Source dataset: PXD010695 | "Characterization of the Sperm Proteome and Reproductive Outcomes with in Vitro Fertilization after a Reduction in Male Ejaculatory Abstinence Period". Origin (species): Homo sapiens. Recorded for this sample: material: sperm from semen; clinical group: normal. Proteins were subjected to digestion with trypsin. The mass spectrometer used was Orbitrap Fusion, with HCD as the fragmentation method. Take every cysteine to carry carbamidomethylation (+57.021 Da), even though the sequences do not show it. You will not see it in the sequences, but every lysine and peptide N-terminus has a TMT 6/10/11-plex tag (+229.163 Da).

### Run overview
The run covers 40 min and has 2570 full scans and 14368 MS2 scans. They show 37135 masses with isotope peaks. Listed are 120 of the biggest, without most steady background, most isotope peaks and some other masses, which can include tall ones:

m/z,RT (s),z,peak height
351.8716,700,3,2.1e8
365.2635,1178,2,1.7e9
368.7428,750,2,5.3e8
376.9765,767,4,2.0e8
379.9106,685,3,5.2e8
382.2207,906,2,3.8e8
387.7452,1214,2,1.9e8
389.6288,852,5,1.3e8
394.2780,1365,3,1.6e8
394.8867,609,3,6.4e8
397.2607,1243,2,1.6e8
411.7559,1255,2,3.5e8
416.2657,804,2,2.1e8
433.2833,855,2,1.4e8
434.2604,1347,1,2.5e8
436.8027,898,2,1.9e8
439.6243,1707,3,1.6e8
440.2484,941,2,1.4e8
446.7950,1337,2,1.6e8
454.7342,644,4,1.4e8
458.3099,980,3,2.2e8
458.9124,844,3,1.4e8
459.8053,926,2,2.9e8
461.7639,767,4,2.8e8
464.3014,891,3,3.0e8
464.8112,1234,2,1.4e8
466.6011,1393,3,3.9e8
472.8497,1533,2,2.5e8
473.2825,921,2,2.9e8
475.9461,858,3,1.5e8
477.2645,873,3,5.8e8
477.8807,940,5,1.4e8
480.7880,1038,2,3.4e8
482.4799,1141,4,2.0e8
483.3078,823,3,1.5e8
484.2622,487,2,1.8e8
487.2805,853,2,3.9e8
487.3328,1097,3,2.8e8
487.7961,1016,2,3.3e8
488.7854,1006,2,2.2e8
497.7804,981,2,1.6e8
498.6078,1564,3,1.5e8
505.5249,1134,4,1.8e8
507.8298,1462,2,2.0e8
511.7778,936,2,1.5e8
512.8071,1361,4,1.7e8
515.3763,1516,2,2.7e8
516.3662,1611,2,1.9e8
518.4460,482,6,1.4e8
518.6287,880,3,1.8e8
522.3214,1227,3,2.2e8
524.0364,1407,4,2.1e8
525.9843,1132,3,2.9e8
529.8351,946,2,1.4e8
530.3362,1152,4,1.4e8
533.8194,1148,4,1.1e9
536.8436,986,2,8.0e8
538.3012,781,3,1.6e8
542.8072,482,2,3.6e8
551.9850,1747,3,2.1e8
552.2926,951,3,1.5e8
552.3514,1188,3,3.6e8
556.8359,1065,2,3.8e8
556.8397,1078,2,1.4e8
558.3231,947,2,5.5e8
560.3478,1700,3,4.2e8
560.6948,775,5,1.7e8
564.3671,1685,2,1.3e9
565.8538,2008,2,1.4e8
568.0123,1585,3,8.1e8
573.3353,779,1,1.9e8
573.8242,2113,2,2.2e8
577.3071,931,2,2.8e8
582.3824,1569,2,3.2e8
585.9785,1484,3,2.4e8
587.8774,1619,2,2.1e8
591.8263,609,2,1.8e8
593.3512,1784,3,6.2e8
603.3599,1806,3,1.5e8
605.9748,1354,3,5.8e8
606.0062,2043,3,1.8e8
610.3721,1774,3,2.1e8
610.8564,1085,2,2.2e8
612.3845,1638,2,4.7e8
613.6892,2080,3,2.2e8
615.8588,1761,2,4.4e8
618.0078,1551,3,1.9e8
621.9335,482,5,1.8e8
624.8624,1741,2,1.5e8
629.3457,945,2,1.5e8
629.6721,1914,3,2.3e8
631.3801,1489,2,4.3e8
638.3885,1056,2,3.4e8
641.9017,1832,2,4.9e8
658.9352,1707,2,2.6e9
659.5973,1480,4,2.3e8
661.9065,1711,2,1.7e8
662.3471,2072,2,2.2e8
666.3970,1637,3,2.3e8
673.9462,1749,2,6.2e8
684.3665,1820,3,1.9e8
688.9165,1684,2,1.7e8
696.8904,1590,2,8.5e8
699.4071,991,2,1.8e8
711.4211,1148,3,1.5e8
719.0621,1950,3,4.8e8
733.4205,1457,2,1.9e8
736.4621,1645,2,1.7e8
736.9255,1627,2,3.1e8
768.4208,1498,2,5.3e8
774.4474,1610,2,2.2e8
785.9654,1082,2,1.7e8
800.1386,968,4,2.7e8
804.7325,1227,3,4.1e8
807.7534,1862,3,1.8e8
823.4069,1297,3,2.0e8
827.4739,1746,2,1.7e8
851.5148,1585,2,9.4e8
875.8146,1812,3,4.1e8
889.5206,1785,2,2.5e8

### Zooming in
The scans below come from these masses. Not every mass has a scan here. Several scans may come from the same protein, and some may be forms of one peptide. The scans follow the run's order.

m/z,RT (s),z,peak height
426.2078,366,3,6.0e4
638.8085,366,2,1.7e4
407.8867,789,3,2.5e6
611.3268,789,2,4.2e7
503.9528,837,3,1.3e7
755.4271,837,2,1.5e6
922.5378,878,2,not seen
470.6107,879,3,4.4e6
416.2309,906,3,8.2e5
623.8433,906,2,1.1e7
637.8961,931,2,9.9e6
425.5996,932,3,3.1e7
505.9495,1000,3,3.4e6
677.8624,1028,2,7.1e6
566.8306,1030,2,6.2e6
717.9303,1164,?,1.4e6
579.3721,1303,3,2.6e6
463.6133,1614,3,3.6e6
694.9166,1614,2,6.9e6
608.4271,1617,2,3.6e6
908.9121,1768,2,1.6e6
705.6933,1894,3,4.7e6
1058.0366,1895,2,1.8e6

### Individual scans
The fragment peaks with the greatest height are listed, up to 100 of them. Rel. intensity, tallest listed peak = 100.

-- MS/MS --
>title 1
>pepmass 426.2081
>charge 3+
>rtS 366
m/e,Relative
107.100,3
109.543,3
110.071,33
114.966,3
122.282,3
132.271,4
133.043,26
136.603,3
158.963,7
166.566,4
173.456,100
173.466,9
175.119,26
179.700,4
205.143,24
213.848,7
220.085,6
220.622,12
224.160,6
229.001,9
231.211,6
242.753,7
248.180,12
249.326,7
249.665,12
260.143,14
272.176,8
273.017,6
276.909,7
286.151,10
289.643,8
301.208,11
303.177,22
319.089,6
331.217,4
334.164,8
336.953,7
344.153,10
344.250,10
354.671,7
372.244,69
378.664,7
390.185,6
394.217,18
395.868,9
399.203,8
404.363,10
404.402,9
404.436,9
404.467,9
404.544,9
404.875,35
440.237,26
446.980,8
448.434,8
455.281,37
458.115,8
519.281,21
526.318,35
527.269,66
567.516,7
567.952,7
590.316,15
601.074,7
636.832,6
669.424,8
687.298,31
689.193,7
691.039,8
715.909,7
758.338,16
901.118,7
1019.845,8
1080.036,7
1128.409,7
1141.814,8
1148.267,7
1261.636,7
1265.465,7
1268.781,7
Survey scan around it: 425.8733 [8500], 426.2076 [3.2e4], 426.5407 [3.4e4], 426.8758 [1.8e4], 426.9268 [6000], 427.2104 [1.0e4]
Fragment matches: y1 +R at 175.12 | y2 +Q at 303.18 | y3 +H at 440.24 | y3^2 at 220.62 | y4 +S at 527.27 | y5 +C at 687.30 | y5^2 at 344.15 | y6 +A at 758.34 | b1 +A at 301.21 | b2 +A at 372.24 | b3 +M[Oxidation] at 519.28 | b4 +A at 590.32 | y2-NH3 at 286.15 | b3-CH4SO at 455.28 | b4-CH4SO at 526.32 | a2 at 344.25 | parent-CH4SO^3 at 404.88 | H immonium at 110.07 | C(cam) immonium at 133.04
First choice: AAM[Oxidation]ACSHQR [99%]

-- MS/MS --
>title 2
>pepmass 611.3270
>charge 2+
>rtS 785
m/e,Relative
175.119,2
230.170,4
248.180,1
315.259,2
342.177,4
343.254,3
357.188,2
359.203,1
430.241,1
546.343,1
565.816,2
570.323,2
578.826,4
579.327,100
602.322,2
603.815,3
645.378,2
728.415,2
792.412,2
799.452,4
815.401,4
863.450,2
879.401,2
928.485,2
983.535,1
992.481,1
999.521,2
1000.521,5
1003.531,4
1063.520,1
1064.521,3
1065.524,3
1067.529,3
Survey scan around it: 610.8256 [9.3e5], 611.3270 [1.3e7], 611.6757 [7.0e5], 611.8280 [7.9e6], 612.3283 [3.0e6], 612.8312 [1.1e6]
Fragment matches: y1 +R at 175.12 | y3 +PS at 359.20 | y4 +A at 430.24 | y9 at 879.40 | b1 +L at 343.25 | b5 at 645.38 | b6 +M[Oxidation] at 792.41 | b7 +A at 863.45 | y3-NH3 at 342.18 | y9-CH4SO at 815.40 | b6-CH4SO at 728.42 | b7-CH4SO at 799.45 | b9-CH4SO at 983.54 | a1 at 315.26 | parent-CH4SO^2 at 579.33 | parent-H2O^2 at 602.32 | whole tag at 230.17
First choice: LGSSAM[Oxidation]APSR [90%]

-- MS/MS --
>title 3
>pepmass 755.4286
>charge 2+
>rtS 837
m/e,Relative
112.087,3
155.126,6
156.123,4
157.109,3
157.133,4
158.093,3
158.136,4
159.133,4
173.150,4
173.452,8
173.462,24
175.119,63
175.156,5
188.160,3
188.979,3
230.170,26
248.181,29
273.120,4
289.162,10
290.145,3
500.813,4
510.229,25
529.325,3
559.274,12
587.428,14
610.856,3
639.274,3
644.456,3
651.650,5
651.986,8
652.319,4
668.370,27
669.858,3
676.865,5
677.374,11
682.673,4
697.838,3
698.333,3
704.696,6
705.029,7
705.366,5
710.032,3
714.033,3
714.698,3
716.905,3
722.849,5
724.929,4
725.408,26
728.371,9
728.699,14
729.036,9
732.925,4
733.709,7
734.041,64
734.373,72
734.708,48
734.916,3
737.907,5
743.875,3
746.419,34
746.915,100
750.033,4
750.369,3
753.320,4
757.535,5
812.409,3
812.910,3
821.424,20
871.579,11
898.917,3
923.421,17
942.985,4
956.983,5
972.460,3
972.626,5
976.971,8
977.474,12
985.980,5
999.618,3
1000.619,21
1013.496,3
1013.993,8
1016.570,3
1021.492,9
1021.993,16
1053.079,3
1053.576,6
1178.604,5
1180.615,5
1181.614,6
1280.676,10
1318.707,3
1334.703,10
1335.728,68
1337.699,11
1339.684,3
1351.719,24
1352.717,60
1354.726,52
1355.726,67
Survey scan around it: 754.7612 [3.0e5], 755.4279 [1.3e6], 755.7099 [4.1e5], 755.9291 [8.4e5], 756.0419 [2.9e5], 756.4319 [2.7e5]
Fragment matches: y1 +R at 175.12 | y2 +D at 290.15 | y4 +GY at 510.23 | y5 +E at 639.27 | y6 +N at 753.32 | y8 +GL at 923.42 | b1 +K at 587.43 | b2 +G at 644.46 | b3 +L at 757.54 | b4 +N at 871.58 | b5 +E at 1000.62 | b5^2 at 500.81 | b6^2 +G at 529.33 | b7^2 +Y at 610.86 | b8 +D at 1335.73 | b8^2 at 668.37 | y1-H2O at 157.11 | y1-NH3 at 158.09 | y2-NH3 at 273.12 | b8-NH3 at 1318.71 | a5 at 972.63 | parent-H2O^2 at 746.42 | parent-NH3^2 at 746.92 | R-NH3 immonium at 112.09 | whole tag at 230.17
First choice: KGLNEGYDR [99%]

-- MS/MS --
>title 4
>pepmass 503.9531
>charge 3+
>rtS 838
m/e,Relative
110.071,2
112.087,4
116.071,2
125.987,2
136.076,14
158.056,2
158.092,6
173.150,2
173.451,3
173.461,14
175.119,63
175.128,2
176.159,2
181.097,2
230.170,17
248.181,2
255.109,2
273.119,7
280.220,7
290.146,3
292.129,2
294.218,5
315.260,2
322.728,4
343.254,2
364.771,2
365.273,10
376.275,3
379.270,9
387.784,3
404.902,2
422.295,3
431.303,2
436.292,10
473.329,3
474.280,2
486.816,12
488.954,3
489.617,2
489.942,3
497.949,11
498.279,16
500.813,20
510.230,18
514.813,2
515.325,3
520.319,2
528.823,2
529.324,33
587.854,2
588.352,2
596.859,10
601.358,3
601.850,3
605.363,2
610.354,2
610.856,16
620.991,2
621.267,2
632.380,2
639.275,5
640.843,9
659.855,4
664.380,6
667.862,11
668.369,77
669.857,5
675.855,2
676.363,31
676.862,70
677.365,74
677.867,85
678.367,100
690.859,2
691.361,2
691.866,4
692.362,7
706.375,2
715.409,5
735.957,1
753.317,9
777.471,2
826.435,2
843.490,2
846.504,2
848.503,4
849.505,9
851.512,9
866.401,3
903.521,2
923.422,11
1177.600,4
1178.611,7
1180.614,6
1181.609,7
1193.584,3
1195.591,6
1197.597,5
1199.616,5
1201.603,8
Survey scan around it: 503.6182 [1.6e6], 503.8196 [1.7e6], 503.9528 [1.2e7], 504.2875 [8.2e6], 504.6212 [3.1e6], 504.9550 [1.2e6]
Same neutral mass as scan 3, at another charge and at about the same time. The peaks in common include scan 3's b7^2, b8^2, y1, y2, y4, y5, y6 and y8.
Fragment matches: y1 +R at 175.12 | y2 +D at 290.15 | y4 +GY at 510.23 | y5 +E at 639.28 | y6 +N at 753.32 | y7 +L at 866.40 | y8 +G at 923.42 | b1^2 +K at 294.22 | b2^2 +G at 322.73 | b3^2 +L at 379.27 | b4^2 +N at 436.29 | b5^2 +E at 500.81 | b6^2 +G at 529.32 | b7^2 +Y at 610.86 | b8^2 +D at 668.37 | y1-NH3 at 158.09 | y2-NH3 at 273.12 | y5-H2O at 621.27 | b6-H2O^2 at 520.32 | b7-H2O^2 at 601.85 | b8-NH3^2 at 659.86 | parent-H2O^3 at 497.95 | parent-NH3^3 at 498.28 | R-NH3 immonium at 112.09 | Y immonium at 136.08 | whole tag at 230.17
First choice: KGLNEGYDR [99%]

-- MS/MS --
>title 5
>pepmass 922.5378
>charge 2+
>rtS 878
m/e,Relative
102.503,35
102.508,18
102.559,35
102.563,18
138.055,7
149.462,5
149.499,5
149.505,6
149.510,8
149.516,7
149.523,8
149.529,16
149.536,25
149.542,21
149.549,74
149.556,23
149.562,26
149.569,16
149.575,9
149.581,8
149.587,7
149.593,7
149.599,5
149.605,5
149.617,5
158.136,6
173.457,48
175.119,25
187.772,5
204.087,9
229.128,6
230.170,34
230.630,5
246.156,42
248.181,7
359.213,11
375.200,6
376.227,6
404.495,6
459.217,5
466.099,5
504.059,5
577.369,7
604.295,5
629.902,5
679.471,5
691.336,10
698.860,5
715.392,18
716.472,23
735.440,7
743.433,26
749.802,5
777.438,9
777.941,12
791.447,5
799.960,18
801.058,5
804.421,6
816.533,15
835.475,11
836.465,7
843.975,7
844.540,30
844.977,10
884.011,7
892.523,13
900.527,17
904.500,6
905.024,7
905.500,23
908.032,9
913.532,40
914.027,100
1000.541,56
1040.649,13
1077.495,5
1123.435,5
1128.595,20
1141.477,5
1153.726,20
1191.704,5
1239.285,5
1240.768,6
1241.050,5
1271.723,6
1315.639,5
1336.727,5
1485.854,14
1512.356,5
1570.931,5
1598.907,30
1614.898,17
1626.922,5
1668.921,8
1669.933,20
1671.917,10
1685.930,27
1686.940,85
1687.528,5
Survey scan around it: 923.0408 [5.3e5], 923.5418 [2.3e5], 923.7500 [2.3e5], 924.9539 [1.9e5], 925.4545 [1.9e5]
Fragment matches: y1 +R at 175.12 | y2 +A at 246.16 | y3 +E at 375.20 | y6 +SQT at 691.34 | y7 +L at 804.42 | y9 +PV at 1000.54 | y10 +Q at 1128.60 | y11 +K at 1485.85 | y11^2 at 743.43 | b1 +E at 359.21 | b2 +K at 716.47 | b5 +QPV at 1040.65 | b6 +L at 1153.73 | b6^2 at 577.37 | b7 +S at 1240.77 | b9^2 +QT at 735.44 | b10 +E at 1598.91 | b10^2 at 799.96 | b11 +A at 1669.93 | b11^2 at 835.48 | y2-NH3 at 229.13 | y4-NH3 at 459.22 | b10-NH3^2 at 791.45 | a3 at 816.53 | parent-H2O^2 at 913.53 | parent-NH3^2 at 914.03 | whole tag at 230.17
First choice: EKQPVLSQTEAR [99%]

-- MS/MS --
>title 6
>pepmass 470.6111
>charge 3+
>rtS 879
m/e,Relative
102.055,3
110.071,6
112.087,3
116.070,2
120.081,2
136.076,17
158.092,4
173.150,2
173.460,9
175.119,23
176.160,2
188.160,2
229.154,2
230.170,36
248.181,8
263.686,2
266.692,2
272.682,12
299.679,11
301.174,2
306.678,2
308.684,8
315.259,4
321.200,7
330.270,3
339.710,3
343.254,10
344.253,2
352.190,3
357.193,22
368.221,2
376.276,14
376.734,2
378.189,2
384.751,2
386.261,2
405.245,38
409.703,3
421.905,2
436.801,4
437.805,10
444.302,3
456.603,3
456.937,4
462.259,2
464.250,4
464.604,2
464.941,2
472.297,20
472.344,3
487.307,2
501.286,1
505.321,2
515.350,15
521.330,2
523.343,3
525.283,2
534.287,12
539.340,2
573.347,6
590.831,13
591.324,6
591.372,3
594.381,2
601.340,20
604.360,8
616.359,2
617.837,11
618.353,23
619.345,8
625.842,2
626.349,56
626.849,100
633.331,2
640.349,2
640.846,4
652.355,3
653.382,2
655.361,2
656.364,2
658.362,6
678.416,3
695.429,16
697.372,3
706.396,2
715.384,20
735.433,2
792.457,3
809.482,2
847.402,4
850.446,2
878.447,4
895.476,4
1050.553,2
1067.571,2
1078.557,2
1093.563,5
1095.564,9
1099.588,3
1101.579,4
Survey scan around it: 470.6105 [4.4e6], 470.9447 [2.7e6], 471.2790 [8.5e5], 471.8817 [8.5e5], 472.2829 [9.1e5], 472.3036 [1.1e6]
Fragment matches: y1 +R at 175.12 | y2^2 +K at 266.69 | y4^2 +GY at 376.73 | y5 +G at 809.48 | y5^2 at 405.25 | y7 +EE at 1067.57 | y7^2 at 534.29 | b1 +I at 343.25 | b2 +E at 472.30 | b3 +E at 601.34 | b4 +G at 658.36 | b5 +G at 715.38 | b6 +Y at 878.45 | b7^2 +K at 618.35 | y1-NH3 at 158.09 | y2-NH3 at 515.35 | y3-NH3 at 678.42 | y3-NH3^2 at 339.71 | y4-NH3 at 735.43 | y4-NH3^2 at 368.22 | y5-NH3 at 792.46 | y7-H2O^2 at 525.28 | b4-H2O at 640.35 | b5-H2O at 697.37 | a1 at 315.26 | a2 at 444.30 | a3 at 573.35 | a6 at 850.45 | parent-H2O^3 at 464.60 | E immonium at 102.06 | R-NH3 immonium at 112.09 | Y immonium at 136.08 | whole tag at 230.17 | parent-H2O^3 isotope at 464.94
First choice: IEEGGYKR [99%]

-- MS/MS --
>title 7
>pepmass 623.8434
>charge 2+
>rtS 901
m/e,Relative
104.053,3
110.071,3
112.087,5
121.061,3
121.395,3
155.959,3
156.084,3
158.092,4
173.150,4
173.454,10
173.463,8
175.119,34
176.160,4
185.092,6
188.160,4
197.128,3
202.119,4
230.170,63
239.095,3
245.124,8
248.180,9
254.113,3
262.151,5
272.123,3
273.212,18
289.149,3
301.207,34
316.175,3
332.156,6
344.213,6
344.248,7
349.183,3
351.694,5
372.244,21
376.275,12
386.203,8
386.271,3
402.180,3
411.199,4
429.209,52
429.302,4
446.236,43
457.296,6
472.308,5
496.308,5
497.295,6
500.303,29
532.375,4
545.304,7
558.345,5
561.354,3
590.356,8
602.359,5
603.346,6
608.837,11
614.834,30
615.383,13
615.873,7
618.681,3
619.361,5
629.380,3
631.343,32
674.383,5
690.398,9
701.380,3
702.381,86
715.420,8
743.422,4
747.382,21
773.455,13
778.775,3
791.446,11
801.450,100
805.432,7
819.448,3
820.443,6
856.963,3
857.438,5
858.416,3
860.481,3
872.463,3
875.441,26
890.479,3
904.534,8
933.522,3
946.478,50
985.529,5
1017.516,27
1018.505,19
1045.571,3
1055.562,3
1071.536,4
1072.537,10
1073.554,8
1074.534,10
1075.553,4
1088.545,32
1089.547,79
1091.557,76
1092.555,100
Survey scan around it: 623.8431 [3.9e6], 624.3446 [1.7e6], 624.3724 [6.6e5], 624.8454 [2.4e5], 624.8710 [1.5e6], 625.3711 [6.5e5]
Fragment matches: y1 +R at 175.12 | y2 +S at 262.15 | y3 +S at 349.18 | y4 +P at 446.24 | y5 +V at 545.30 | y7 +MA at 747.38 | y8 +Q at 875.44 | y9 +A at 946.48 | b1 +A at 301.21 | b2 +A at 372.24 | b3 +Q at 500.30 | b4 +M at 631.34 | b5 +A at 702.38 | b6 +V at 801.45 | b8 +PS at 985.53 | y1-NH3 at 158.09 | y2-NH3 at 245.12 | y3-NH3 at 332.16 | y4-NH3 at 429.21 | y8-NH3 at 858.42 | a1 at 273.21 | a2 at 344.25 | a3 at 472.31 | a4 at 603.35 | a5 at 674.38 | a6 at 773.46 | parent-H2O^2 at 614.83 | PS internal at 185.09 | VP internal at 197.13 | PSS-H2O internal at 254.11 | PSS internal at 272.12 | AQMA internal at 402.18 | M immonium at 104.05 | R-NH3 immonium at 112.09 | whole tag at 230.17
First choice: AAQMAVPSSR [99%]

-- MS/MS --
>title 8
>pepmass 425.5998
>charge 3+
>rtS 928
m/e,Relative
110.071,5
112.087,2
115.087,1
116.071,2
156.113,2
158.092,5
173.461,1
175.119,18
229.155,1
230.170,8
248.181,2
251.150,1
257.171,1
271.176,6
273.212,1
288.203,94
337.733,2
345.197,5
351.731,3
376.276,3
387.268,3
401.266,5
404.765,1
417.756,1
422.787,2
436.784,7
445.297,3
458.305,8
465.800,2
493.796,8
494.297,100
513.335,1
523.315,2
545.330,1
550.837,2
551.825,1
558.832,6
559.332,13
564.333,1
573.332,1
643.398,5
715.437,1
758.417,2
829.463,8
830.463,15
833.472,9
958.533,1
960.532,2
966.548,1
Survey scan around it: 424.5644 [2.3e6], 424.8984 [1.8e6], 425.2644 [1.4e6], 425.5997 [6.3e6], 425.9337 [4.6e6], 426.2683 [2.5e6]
Fragment matches: y1 +R at 175.12 | y2 +L at 288.20 | y5 +VAD at 573.33 | y6^2 +K at 465.80 | b1 +D at 345.20 | b2^2 +K at 351.73 | b3^2 +V at 401.27 | b4^2 +A at 436.78 | b5^2 +D at 494.30 | b6^2 +L at 550.84 | y1-NH3 at 158.09 | y2-NH3 at 271.18 | KVAD internal at 643.40 | R-NH3 immonium at 112.09 | whole tag at 230.17
First choice: DKVADLR [99%]

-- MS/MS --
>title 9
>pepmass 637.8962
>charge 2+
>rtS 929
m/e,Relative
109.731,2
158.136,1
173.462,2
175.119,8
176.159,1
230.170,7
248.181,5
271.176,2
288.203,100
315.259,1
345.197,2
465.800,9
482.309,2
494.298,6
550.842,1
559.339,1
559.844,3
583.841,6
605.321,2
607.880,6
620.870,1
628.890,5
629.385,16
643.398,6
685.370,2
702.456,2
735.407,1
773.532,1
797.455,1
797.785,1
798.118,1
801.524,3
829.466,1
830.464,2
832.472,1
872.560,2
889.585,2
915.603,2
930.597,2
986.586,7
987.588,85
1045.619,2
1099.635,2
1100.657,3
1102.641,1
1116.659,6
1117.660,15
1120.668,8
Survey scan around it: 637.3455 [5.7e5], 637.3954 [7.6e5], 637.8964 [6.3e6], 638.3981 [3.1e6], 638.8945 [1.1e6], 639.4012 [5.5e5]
Same neutral mass as scan 8, at another charge and at about the same time. Shared peaks include scan 8's b1, b5^2, b6^2, y1, y2 and y6^2.
Fragment matches: y1 +R at 175.12 | y2 +L at 288.20 | y6 at 930.60 | y6^2 at 465.80 | b1 +D at 345.20 | b2 +K at 702.46 | b3 +V at 801.52 | b4 +A at 872.56 | b5 +D at 987.59 | b5^2 at 494.30 | b6^2 +L at 550.84 | y2-NH3 at 271.18 | a3 at 773.53 | parent-H2O^2 at 628.89 | parent-NH3^2 at 629.39 | KVAD internal at 643.40 | whole tag at 230.17
First choice: DKVADLR [98%]

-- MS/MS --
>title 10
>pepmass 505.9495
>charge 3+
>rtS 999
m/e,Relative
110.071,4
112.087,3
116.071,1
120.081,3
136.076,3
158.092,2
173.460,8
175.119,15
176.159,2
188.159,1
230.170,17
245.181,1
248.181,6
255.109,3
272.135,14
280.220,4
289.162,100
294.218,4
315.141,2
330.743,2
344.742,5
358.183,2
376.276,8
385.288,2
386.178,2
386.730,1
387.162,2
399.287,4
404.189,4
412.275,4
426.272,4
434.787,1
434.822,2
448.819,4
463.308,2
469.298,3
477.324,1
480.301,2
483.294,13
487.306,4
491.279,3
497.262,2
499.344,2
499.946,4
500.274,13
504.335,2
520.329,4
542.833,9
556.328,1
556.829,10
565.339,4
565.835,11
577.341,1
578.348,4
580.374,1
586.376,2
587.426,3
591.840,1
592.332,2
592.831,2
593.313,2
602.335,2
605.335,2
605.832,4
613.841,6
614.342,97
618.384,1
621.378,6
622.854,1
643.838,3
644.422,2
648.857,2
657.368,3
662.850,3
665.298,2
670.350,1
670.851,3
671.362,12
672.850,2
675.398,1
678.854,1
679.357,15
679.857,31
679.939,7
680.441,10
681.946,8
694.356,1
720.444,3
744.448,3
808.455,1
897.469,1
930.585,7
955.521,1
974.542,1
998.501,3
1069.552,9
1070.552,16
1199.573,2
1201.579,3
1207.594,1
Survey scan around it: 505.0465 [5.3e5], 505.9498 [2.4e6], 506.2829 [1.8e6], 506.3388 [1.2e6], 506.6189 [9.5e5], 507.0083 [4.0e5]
Fragment matches: y1 +R at 175.12 | y2 +N at 289.16 | y3 +N[Deamidated] at 404.19 | y5 +NF at 665.30 | y7^2 +KY at 593.31 | b2^2 +TK at 344.74 | b3^2 +Y at 426.27 | b4^2 +N at 483.29 | b5^2 +F at 556.83 | b6^2 +N[Deamidated] at 614.34 | b7^2 +N at 671.36 | y1-NH3 at 158.09 | y2-NH3 at 272.14 | y3-H2O at 386.18 | y3-NH3 at 387.16 | b6-H2O^2 at 605.34 | b6-NH3^2 at 605.83 | b7-NH3^2 at 662.85 | parent-H2O^3 at 499.95 | parent-NH3^3 at 500.27 | R-NH3 immonium at 112.09 | F immonium at 120.08 | Y immonium at 136.08 | whole tag at 230.17
First choice: TKYNFN[Deamidated]NR [99%]

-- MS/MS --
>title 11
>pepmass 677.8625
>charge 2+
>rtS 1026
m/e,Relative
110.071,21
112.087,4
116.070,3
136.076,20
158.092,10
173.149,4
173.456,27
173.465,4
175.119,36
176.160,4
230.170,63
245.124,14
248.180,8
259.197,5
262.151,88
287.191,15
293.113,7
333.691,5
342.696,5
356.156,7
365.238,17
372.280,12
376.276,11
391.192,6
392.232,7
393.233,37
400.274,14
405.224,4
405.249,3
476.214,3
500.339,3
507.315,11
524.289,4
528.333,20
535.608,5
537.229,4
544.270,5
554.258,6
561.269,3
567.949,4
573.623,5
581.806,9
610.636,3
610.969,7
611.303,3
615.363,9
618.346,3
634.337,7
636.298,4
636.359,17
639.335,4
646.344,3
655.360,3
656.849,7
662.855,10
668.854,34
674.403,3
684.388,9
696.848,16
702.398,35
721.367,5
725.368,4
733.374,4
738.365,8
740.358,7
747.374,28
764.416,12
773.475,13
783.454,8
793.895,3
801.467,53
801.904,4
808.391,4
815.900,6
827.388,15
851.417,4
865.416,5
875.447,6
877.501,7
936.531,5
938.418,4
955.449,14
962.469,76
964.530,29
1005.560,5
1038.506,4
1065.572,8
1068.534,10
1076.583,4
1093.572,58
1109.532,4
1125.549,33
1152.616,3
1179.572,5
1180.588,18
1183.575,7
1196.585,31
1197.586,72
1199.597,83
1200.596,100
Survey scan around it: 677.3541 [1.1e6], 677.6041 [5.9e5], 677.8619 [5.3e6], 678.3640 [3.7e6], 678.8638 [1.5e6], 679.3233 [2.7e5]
Fragment matches: y1 +R at 175.12 | y2 +S at 262.15 | y3 +E at 391.19 | y4 +Y at 554.26 | y6 +SV at 740.36 | y7 +S at 827.39 | y8 +Q at 955.45 | y9 +L at 1068.53 | b1 +G at 287.19 | b2 +L at 400.27 | b3 +Q at 528.33 | b4 +S at 615.36 | b5 +S at 702.40 | b6 +V at 801.47 | b7 +Y at 964.53 | b8 +E at 1093.57 | y1-NH3 at 158.09 | y2-NH3 at 245.12 | y4-NH3 at 537.23 | y5-NH3 at 636.30 | y8-NH3 at 938.42 | b5-H2O at 684.39 | b6-H2O at 783.45 | a1 at 259.20 | a2 at 372.28 | a3 at 500.34 | a5 at 674.40 | a6 at 773.48 | a7 at 936.53 | a8 at 1065.57 | parent-H2O^2 at 668.85 | R-NH3 immonium at 112.09 | Y immonium at 136.08 | whole tag at 230.17
First choice: GLQSSVYESR [99%]

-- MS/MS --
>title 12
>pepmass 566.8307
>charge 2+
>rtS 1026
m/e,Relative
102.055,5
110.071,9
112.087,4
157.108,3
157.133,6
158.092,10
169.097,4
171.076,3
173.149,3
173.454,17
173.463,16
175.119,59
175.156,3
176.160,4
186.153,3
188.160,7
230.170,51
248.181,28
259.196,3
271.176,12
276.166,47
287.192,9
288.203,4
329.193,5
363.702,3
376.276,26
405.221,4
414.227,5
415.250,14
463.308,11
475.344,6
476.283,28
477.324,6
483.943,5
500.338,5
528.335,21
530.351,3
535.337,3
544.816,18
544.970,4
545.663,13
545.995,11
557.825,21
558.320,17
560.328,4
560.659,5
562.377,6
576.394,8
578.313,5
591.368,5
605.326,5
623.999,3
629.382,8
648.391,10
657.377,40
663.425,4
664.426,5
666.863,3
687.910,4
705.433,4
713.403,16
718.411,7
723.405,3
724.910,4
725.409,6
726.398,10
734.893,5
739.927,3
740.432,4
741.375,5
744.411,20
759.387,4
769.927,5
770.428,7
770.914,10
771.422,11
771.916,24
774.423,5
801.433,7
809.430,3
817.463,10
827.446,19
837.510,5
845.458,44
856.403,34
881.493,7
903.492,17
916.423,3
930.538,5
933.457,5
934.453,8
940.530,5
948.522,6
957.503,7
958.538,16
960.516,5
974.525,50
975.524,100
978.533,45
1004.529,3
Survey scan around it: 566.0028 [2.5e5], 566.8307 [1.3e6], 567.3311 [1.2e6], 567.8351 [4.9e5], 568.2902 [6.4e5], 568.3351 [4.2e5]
Fragment matches: y1 +R at 175.12 | y2 +L at 288.20 | y4 +ST at 476.28 | y5 +E at 605.33 | y6 +L at 718.41 | b1 +G at 287.19 | b2 +Q at 415.25 | b3 +L at 528.34 | b4 +E at 657.38 | b5 +S at 744.41 | b6 +T at 845.46 | b7 +L at 958.54 | y1-H2O at 157.11 | y1-NH3 at 158.09 | y2-NH3 at 271.18 | b5-H2O at 726.40 | b6-H2O at 827.45 | b7-H2O at 940.53 | a1 at 259.20 | a3 at 500.34 | a4 at 629.38 | a6 at 817.46 | parent-H2O^2 at 557.83 | parent-NH3^2 at 558.32 | E immonium at 102.06 | R-NH3 immonium at 112.09 | whole tag at 230.17
First choice: GQLESTLR [99%]

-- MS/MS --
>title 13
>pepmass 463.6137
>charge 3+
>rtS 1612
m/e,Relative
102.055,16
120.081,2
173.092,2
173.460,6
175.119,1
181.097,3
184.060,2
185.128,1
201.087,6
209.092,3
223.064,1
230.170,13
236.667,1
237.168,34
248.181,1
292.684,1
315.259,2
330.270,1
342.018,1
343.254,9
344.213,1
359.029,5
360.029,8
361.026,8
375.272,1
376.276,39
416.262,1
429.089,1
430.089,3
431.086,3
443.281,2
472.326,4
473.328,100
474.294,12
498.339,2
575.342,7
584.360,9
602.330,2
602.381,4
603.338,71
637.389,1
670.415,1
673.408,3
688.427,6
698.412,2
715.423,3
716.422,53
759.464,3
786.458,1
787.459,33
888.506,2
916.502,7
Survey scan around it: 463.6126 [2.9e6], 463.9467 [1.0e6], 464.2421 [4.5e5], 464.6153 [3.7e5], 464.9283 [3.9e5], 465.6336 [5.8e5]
Fragment matches: y1 +K at 376.28 | y2 +P at 473.33 | y2^2 at 237.17 | y4 +AE at 673.41 | b1 +L at 343.25 | b2 +M at 474.29 | b3 +E at 603.34 | b4 +L at 716.42 | b5 +A at 787.46 | b6 +E at 916.50 | y3-H2O at 584.36 | y3-H2O^2 at 292.68 | b4-H2O at 698.41 | a1 at 315.26 | a3 at 575.34 | a4 at 688.43 | a5 at 759.46 | a6 at 888.51 | AE-CO internal at 173.09 | LA internal at 185.13 | AE internal at 201.09 | E immonium at 102.06 | whole tag at 230.17
First choice: LMELAEPK [99%]

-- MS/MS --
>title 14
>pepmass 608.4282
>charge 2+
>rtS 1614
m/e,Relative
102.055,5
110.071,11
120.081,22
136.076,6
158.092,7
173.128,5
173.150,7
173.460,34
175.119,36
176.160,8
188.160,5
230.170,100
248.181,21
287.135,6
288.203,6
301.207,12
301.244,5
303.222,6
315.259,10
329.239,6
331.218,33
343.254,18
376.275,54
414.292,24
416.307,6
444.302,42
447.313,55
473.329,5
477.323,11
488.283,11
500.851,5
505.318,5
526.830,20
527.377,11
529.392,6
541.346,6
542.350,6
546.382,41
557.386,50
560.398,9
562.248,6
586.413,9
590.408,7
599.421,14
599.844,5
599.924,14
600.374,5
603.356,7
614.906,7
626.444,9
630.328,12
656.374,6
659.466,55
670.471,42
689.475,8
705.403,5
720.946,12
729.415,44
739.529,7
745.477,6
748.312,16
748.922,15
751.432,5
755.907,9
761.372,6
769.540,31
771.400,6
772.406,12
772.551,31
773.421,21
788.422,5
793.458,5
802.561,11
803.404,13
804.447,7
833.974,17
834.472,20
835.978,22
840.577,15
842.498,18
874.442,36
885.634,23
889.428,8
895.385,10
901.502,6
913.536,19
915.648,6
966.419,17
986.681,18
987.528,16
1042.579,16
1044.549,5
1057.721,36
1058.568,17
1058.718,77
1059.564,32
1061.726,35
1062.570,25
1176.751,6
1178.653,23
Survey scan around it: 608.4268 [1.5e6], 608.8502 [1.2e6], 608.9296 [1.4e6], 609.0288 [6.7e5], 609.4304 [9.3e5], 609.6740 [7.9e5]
Fragment matches: y1 +K at 376.28 | y2 +A at 447.31 | y3 +V at 546.38 | y4 +L at 659.47 | y5 +I at 772.55 | y6 +L at 885.63 | b1 +T at 331.22 | b2 +L at 444.30 | b3 +I at 557.39 | b4 +L at 670.47 | b5 +V at 769.54 | b6 +A at 840.58 | a1 at 303.22 | a2 at 416.31 | a3 at 529.39 | parent-H2O^2 at 599.42 | whole tag at 230.17 | parent-H2O^2 isotope at 599.92
First choice: TLILVAK [99%]
Probably mixed in: IAWEIAER (2+, m/z 608.85): y1 at 175.12 | b2 at 414.29 | y4 at 488.28 | b3 at 600.37 | b4 at 729.42 | y6 at 803.40 | b5 at 842.50 | y7 at 874.44 | b6 at 913.54 | b7 at 1042.58

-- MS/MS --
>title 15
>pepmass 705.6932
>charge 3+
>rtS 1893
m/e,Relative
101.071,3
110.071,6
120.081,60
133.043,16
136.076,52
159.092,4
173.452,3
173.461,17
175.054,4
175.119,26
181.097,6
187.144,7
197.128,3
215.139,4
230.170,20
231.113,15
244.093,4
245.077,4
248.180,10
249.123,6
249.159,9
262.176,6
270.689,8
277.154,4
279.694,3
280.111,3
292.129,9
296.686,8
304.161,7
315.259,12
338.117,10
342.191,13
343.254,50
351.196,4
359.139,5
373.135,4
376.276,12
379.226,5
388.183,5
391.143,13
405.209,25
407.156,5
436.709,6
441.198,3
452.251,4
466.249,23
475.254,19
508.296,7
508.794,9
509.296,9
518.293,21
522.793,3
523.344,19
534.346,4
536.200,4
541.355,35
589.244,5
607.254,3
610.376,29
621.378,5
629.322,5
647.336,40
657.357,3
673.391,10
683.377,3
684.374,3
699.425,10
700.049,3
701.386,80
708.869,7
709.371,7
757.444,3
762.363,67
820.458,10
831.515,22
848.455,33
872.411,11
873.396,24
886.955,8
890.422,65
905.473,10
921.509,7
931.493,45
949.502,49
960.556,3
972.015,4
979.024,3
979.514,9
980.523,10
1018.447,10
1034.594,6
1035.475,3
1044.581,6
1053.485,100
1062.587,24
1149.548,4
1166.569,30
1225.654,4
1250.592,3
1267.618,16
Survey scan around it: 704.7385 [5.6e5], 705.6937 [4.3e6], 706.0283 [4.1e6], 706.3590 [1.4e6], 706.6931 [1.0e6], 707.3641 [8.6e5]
Fragment matches: y1 +R at 175.12 | y2 +E at 304.16 | y3 +T at 405.21 | y4 +I at 518.29 | y5 +E at 647.34 | y6 +D at 762.36 | y7 +Q at 890.42 | y8 +Y at 1053.49 | y9 +L at 1166.57 | y10 +T at 1267.62 | b1 +I at 343.25 | b3 +PT at 541.36 | b4 +C at 701.39 | b5 +F at 848.46 | b6 +T at 949.50 | b7 +L at 1062.59 | b8 +Y at 1225.65 | y3-NH3 at 388.18 | y5-H2O at 629.32 | y7-H2O at 872.41 | y7-NH3 at 873.40 | y7-H2O^2 at 436.71 | y8-H2O at 1035.48 | y9-NH3 at 1149.55 | y10-NH3 at 1250.59 | b3-H2O at 523.34 | b4-H2O at 683.38 | b6-H2O at 931.49 | b7-H2O at 1044.58 | a1 at 315.26 | a4 at 673.39 | a5 at 820.46 | a6 at 921.51 | a7 at 1034.59 | TL-CO internal at 187.14 | TL-H2O internal at 197.13 | TL internal at 215.14 | FT-H2O internal at 231.11 | QD internal at 244.09 | DE internal at 245.08 | FT internal at 249.12 | LY-CO internal at 249.16 | LY internal at 277.15 | YQ internal at 292.13 | PTC internal at 359.14 | QDE internal at 373.14 | YQD internal at 407.16 | YQDE internal at 536.20 | PTCFT internal at 607.25 | Q immonium at 101.07 | F immonium at 120.08 | C(cam) immonium at 133.04 | Y immonium at 136.08 | whole tag at 230.17
First choice: IPTCFTLYQDEITER [99%]

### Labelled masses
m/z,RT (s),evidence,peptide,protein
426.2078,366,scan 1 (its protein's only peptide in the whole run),AAM[Oxidation]ACSHQR,HYAL3 (rests on one peptide)
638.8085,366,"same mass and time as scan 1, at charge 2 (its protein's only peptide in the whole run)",AAM[Oxidation]ACSHQR,HYAL3 (rests on one peptide)
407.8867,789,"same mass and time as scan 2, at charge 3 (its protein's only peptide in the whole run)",LGSSAM[Oxidation]APSR,TPI1 (rests on one peptide)
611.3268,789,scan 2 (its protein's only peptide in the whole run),LGSSAM[Oxidation]APSR,TPI1 (rests on one peptide)
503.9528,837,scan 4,KGLNEGYDR,SPMAP2
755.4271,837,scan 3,KGLNEGYDR,SPMAP2
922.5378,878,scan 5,EKQPVLSQTEAR,PSMB4
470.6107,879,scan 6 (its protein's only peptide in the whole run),IEEGGYKR,NUDT12 (rests on one peptide)
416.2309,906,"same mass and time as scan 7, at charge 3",AAQMAVPSSR,SPMAP2
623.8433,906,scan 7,AAQMAVPSSR,SPMAP2
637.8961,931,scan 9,DKVADLR,XPNPEP1
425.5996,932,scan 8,DKVADLR,XPNPEP1
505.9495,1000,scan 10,TKYNFN[Deamidated]NR,XPNPEP1
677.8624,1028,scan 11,GLQSSVYESR,SPMAP2
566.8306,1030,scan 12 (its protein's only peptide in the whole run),GQLESTLR,RABEP1 (rests on one peptide)
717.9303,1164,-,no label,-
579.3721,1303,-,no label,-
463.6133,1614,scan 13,LMELAEPK,SPMAP2
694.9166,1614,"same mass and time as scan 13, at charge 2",LMELAEPK,SPMAP2
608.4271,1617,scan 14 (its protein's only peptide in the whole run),TLILVAK,RASA1 (rests on one peptide)
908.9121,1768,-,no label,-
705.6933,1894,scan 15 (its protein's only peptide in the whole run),IPTCFTLYQDEITER,ATG5 (rests on one peptide)
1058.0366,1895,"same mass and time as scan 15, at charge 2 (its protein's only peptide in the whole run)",IPTCFTLYQDEITER,ATG5 (rests on one peptide)

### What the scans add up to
- Scans 3, 4, 7, 11 and 13: 4 peptides of Sperm microtubule associated protein 2 (SPMAP2, Q9P2T0). These scans cover residues 31-40, 128-135, 258-267 and 346-354 of its 379 residues.
- Scans 8, 9 and 10: 2 peptides of Xaa-Pro aminopeptidase 1 (XPNPEP1, Q9NQW7). These scans cover residues 180-186 and 547-554 of its 623 residues.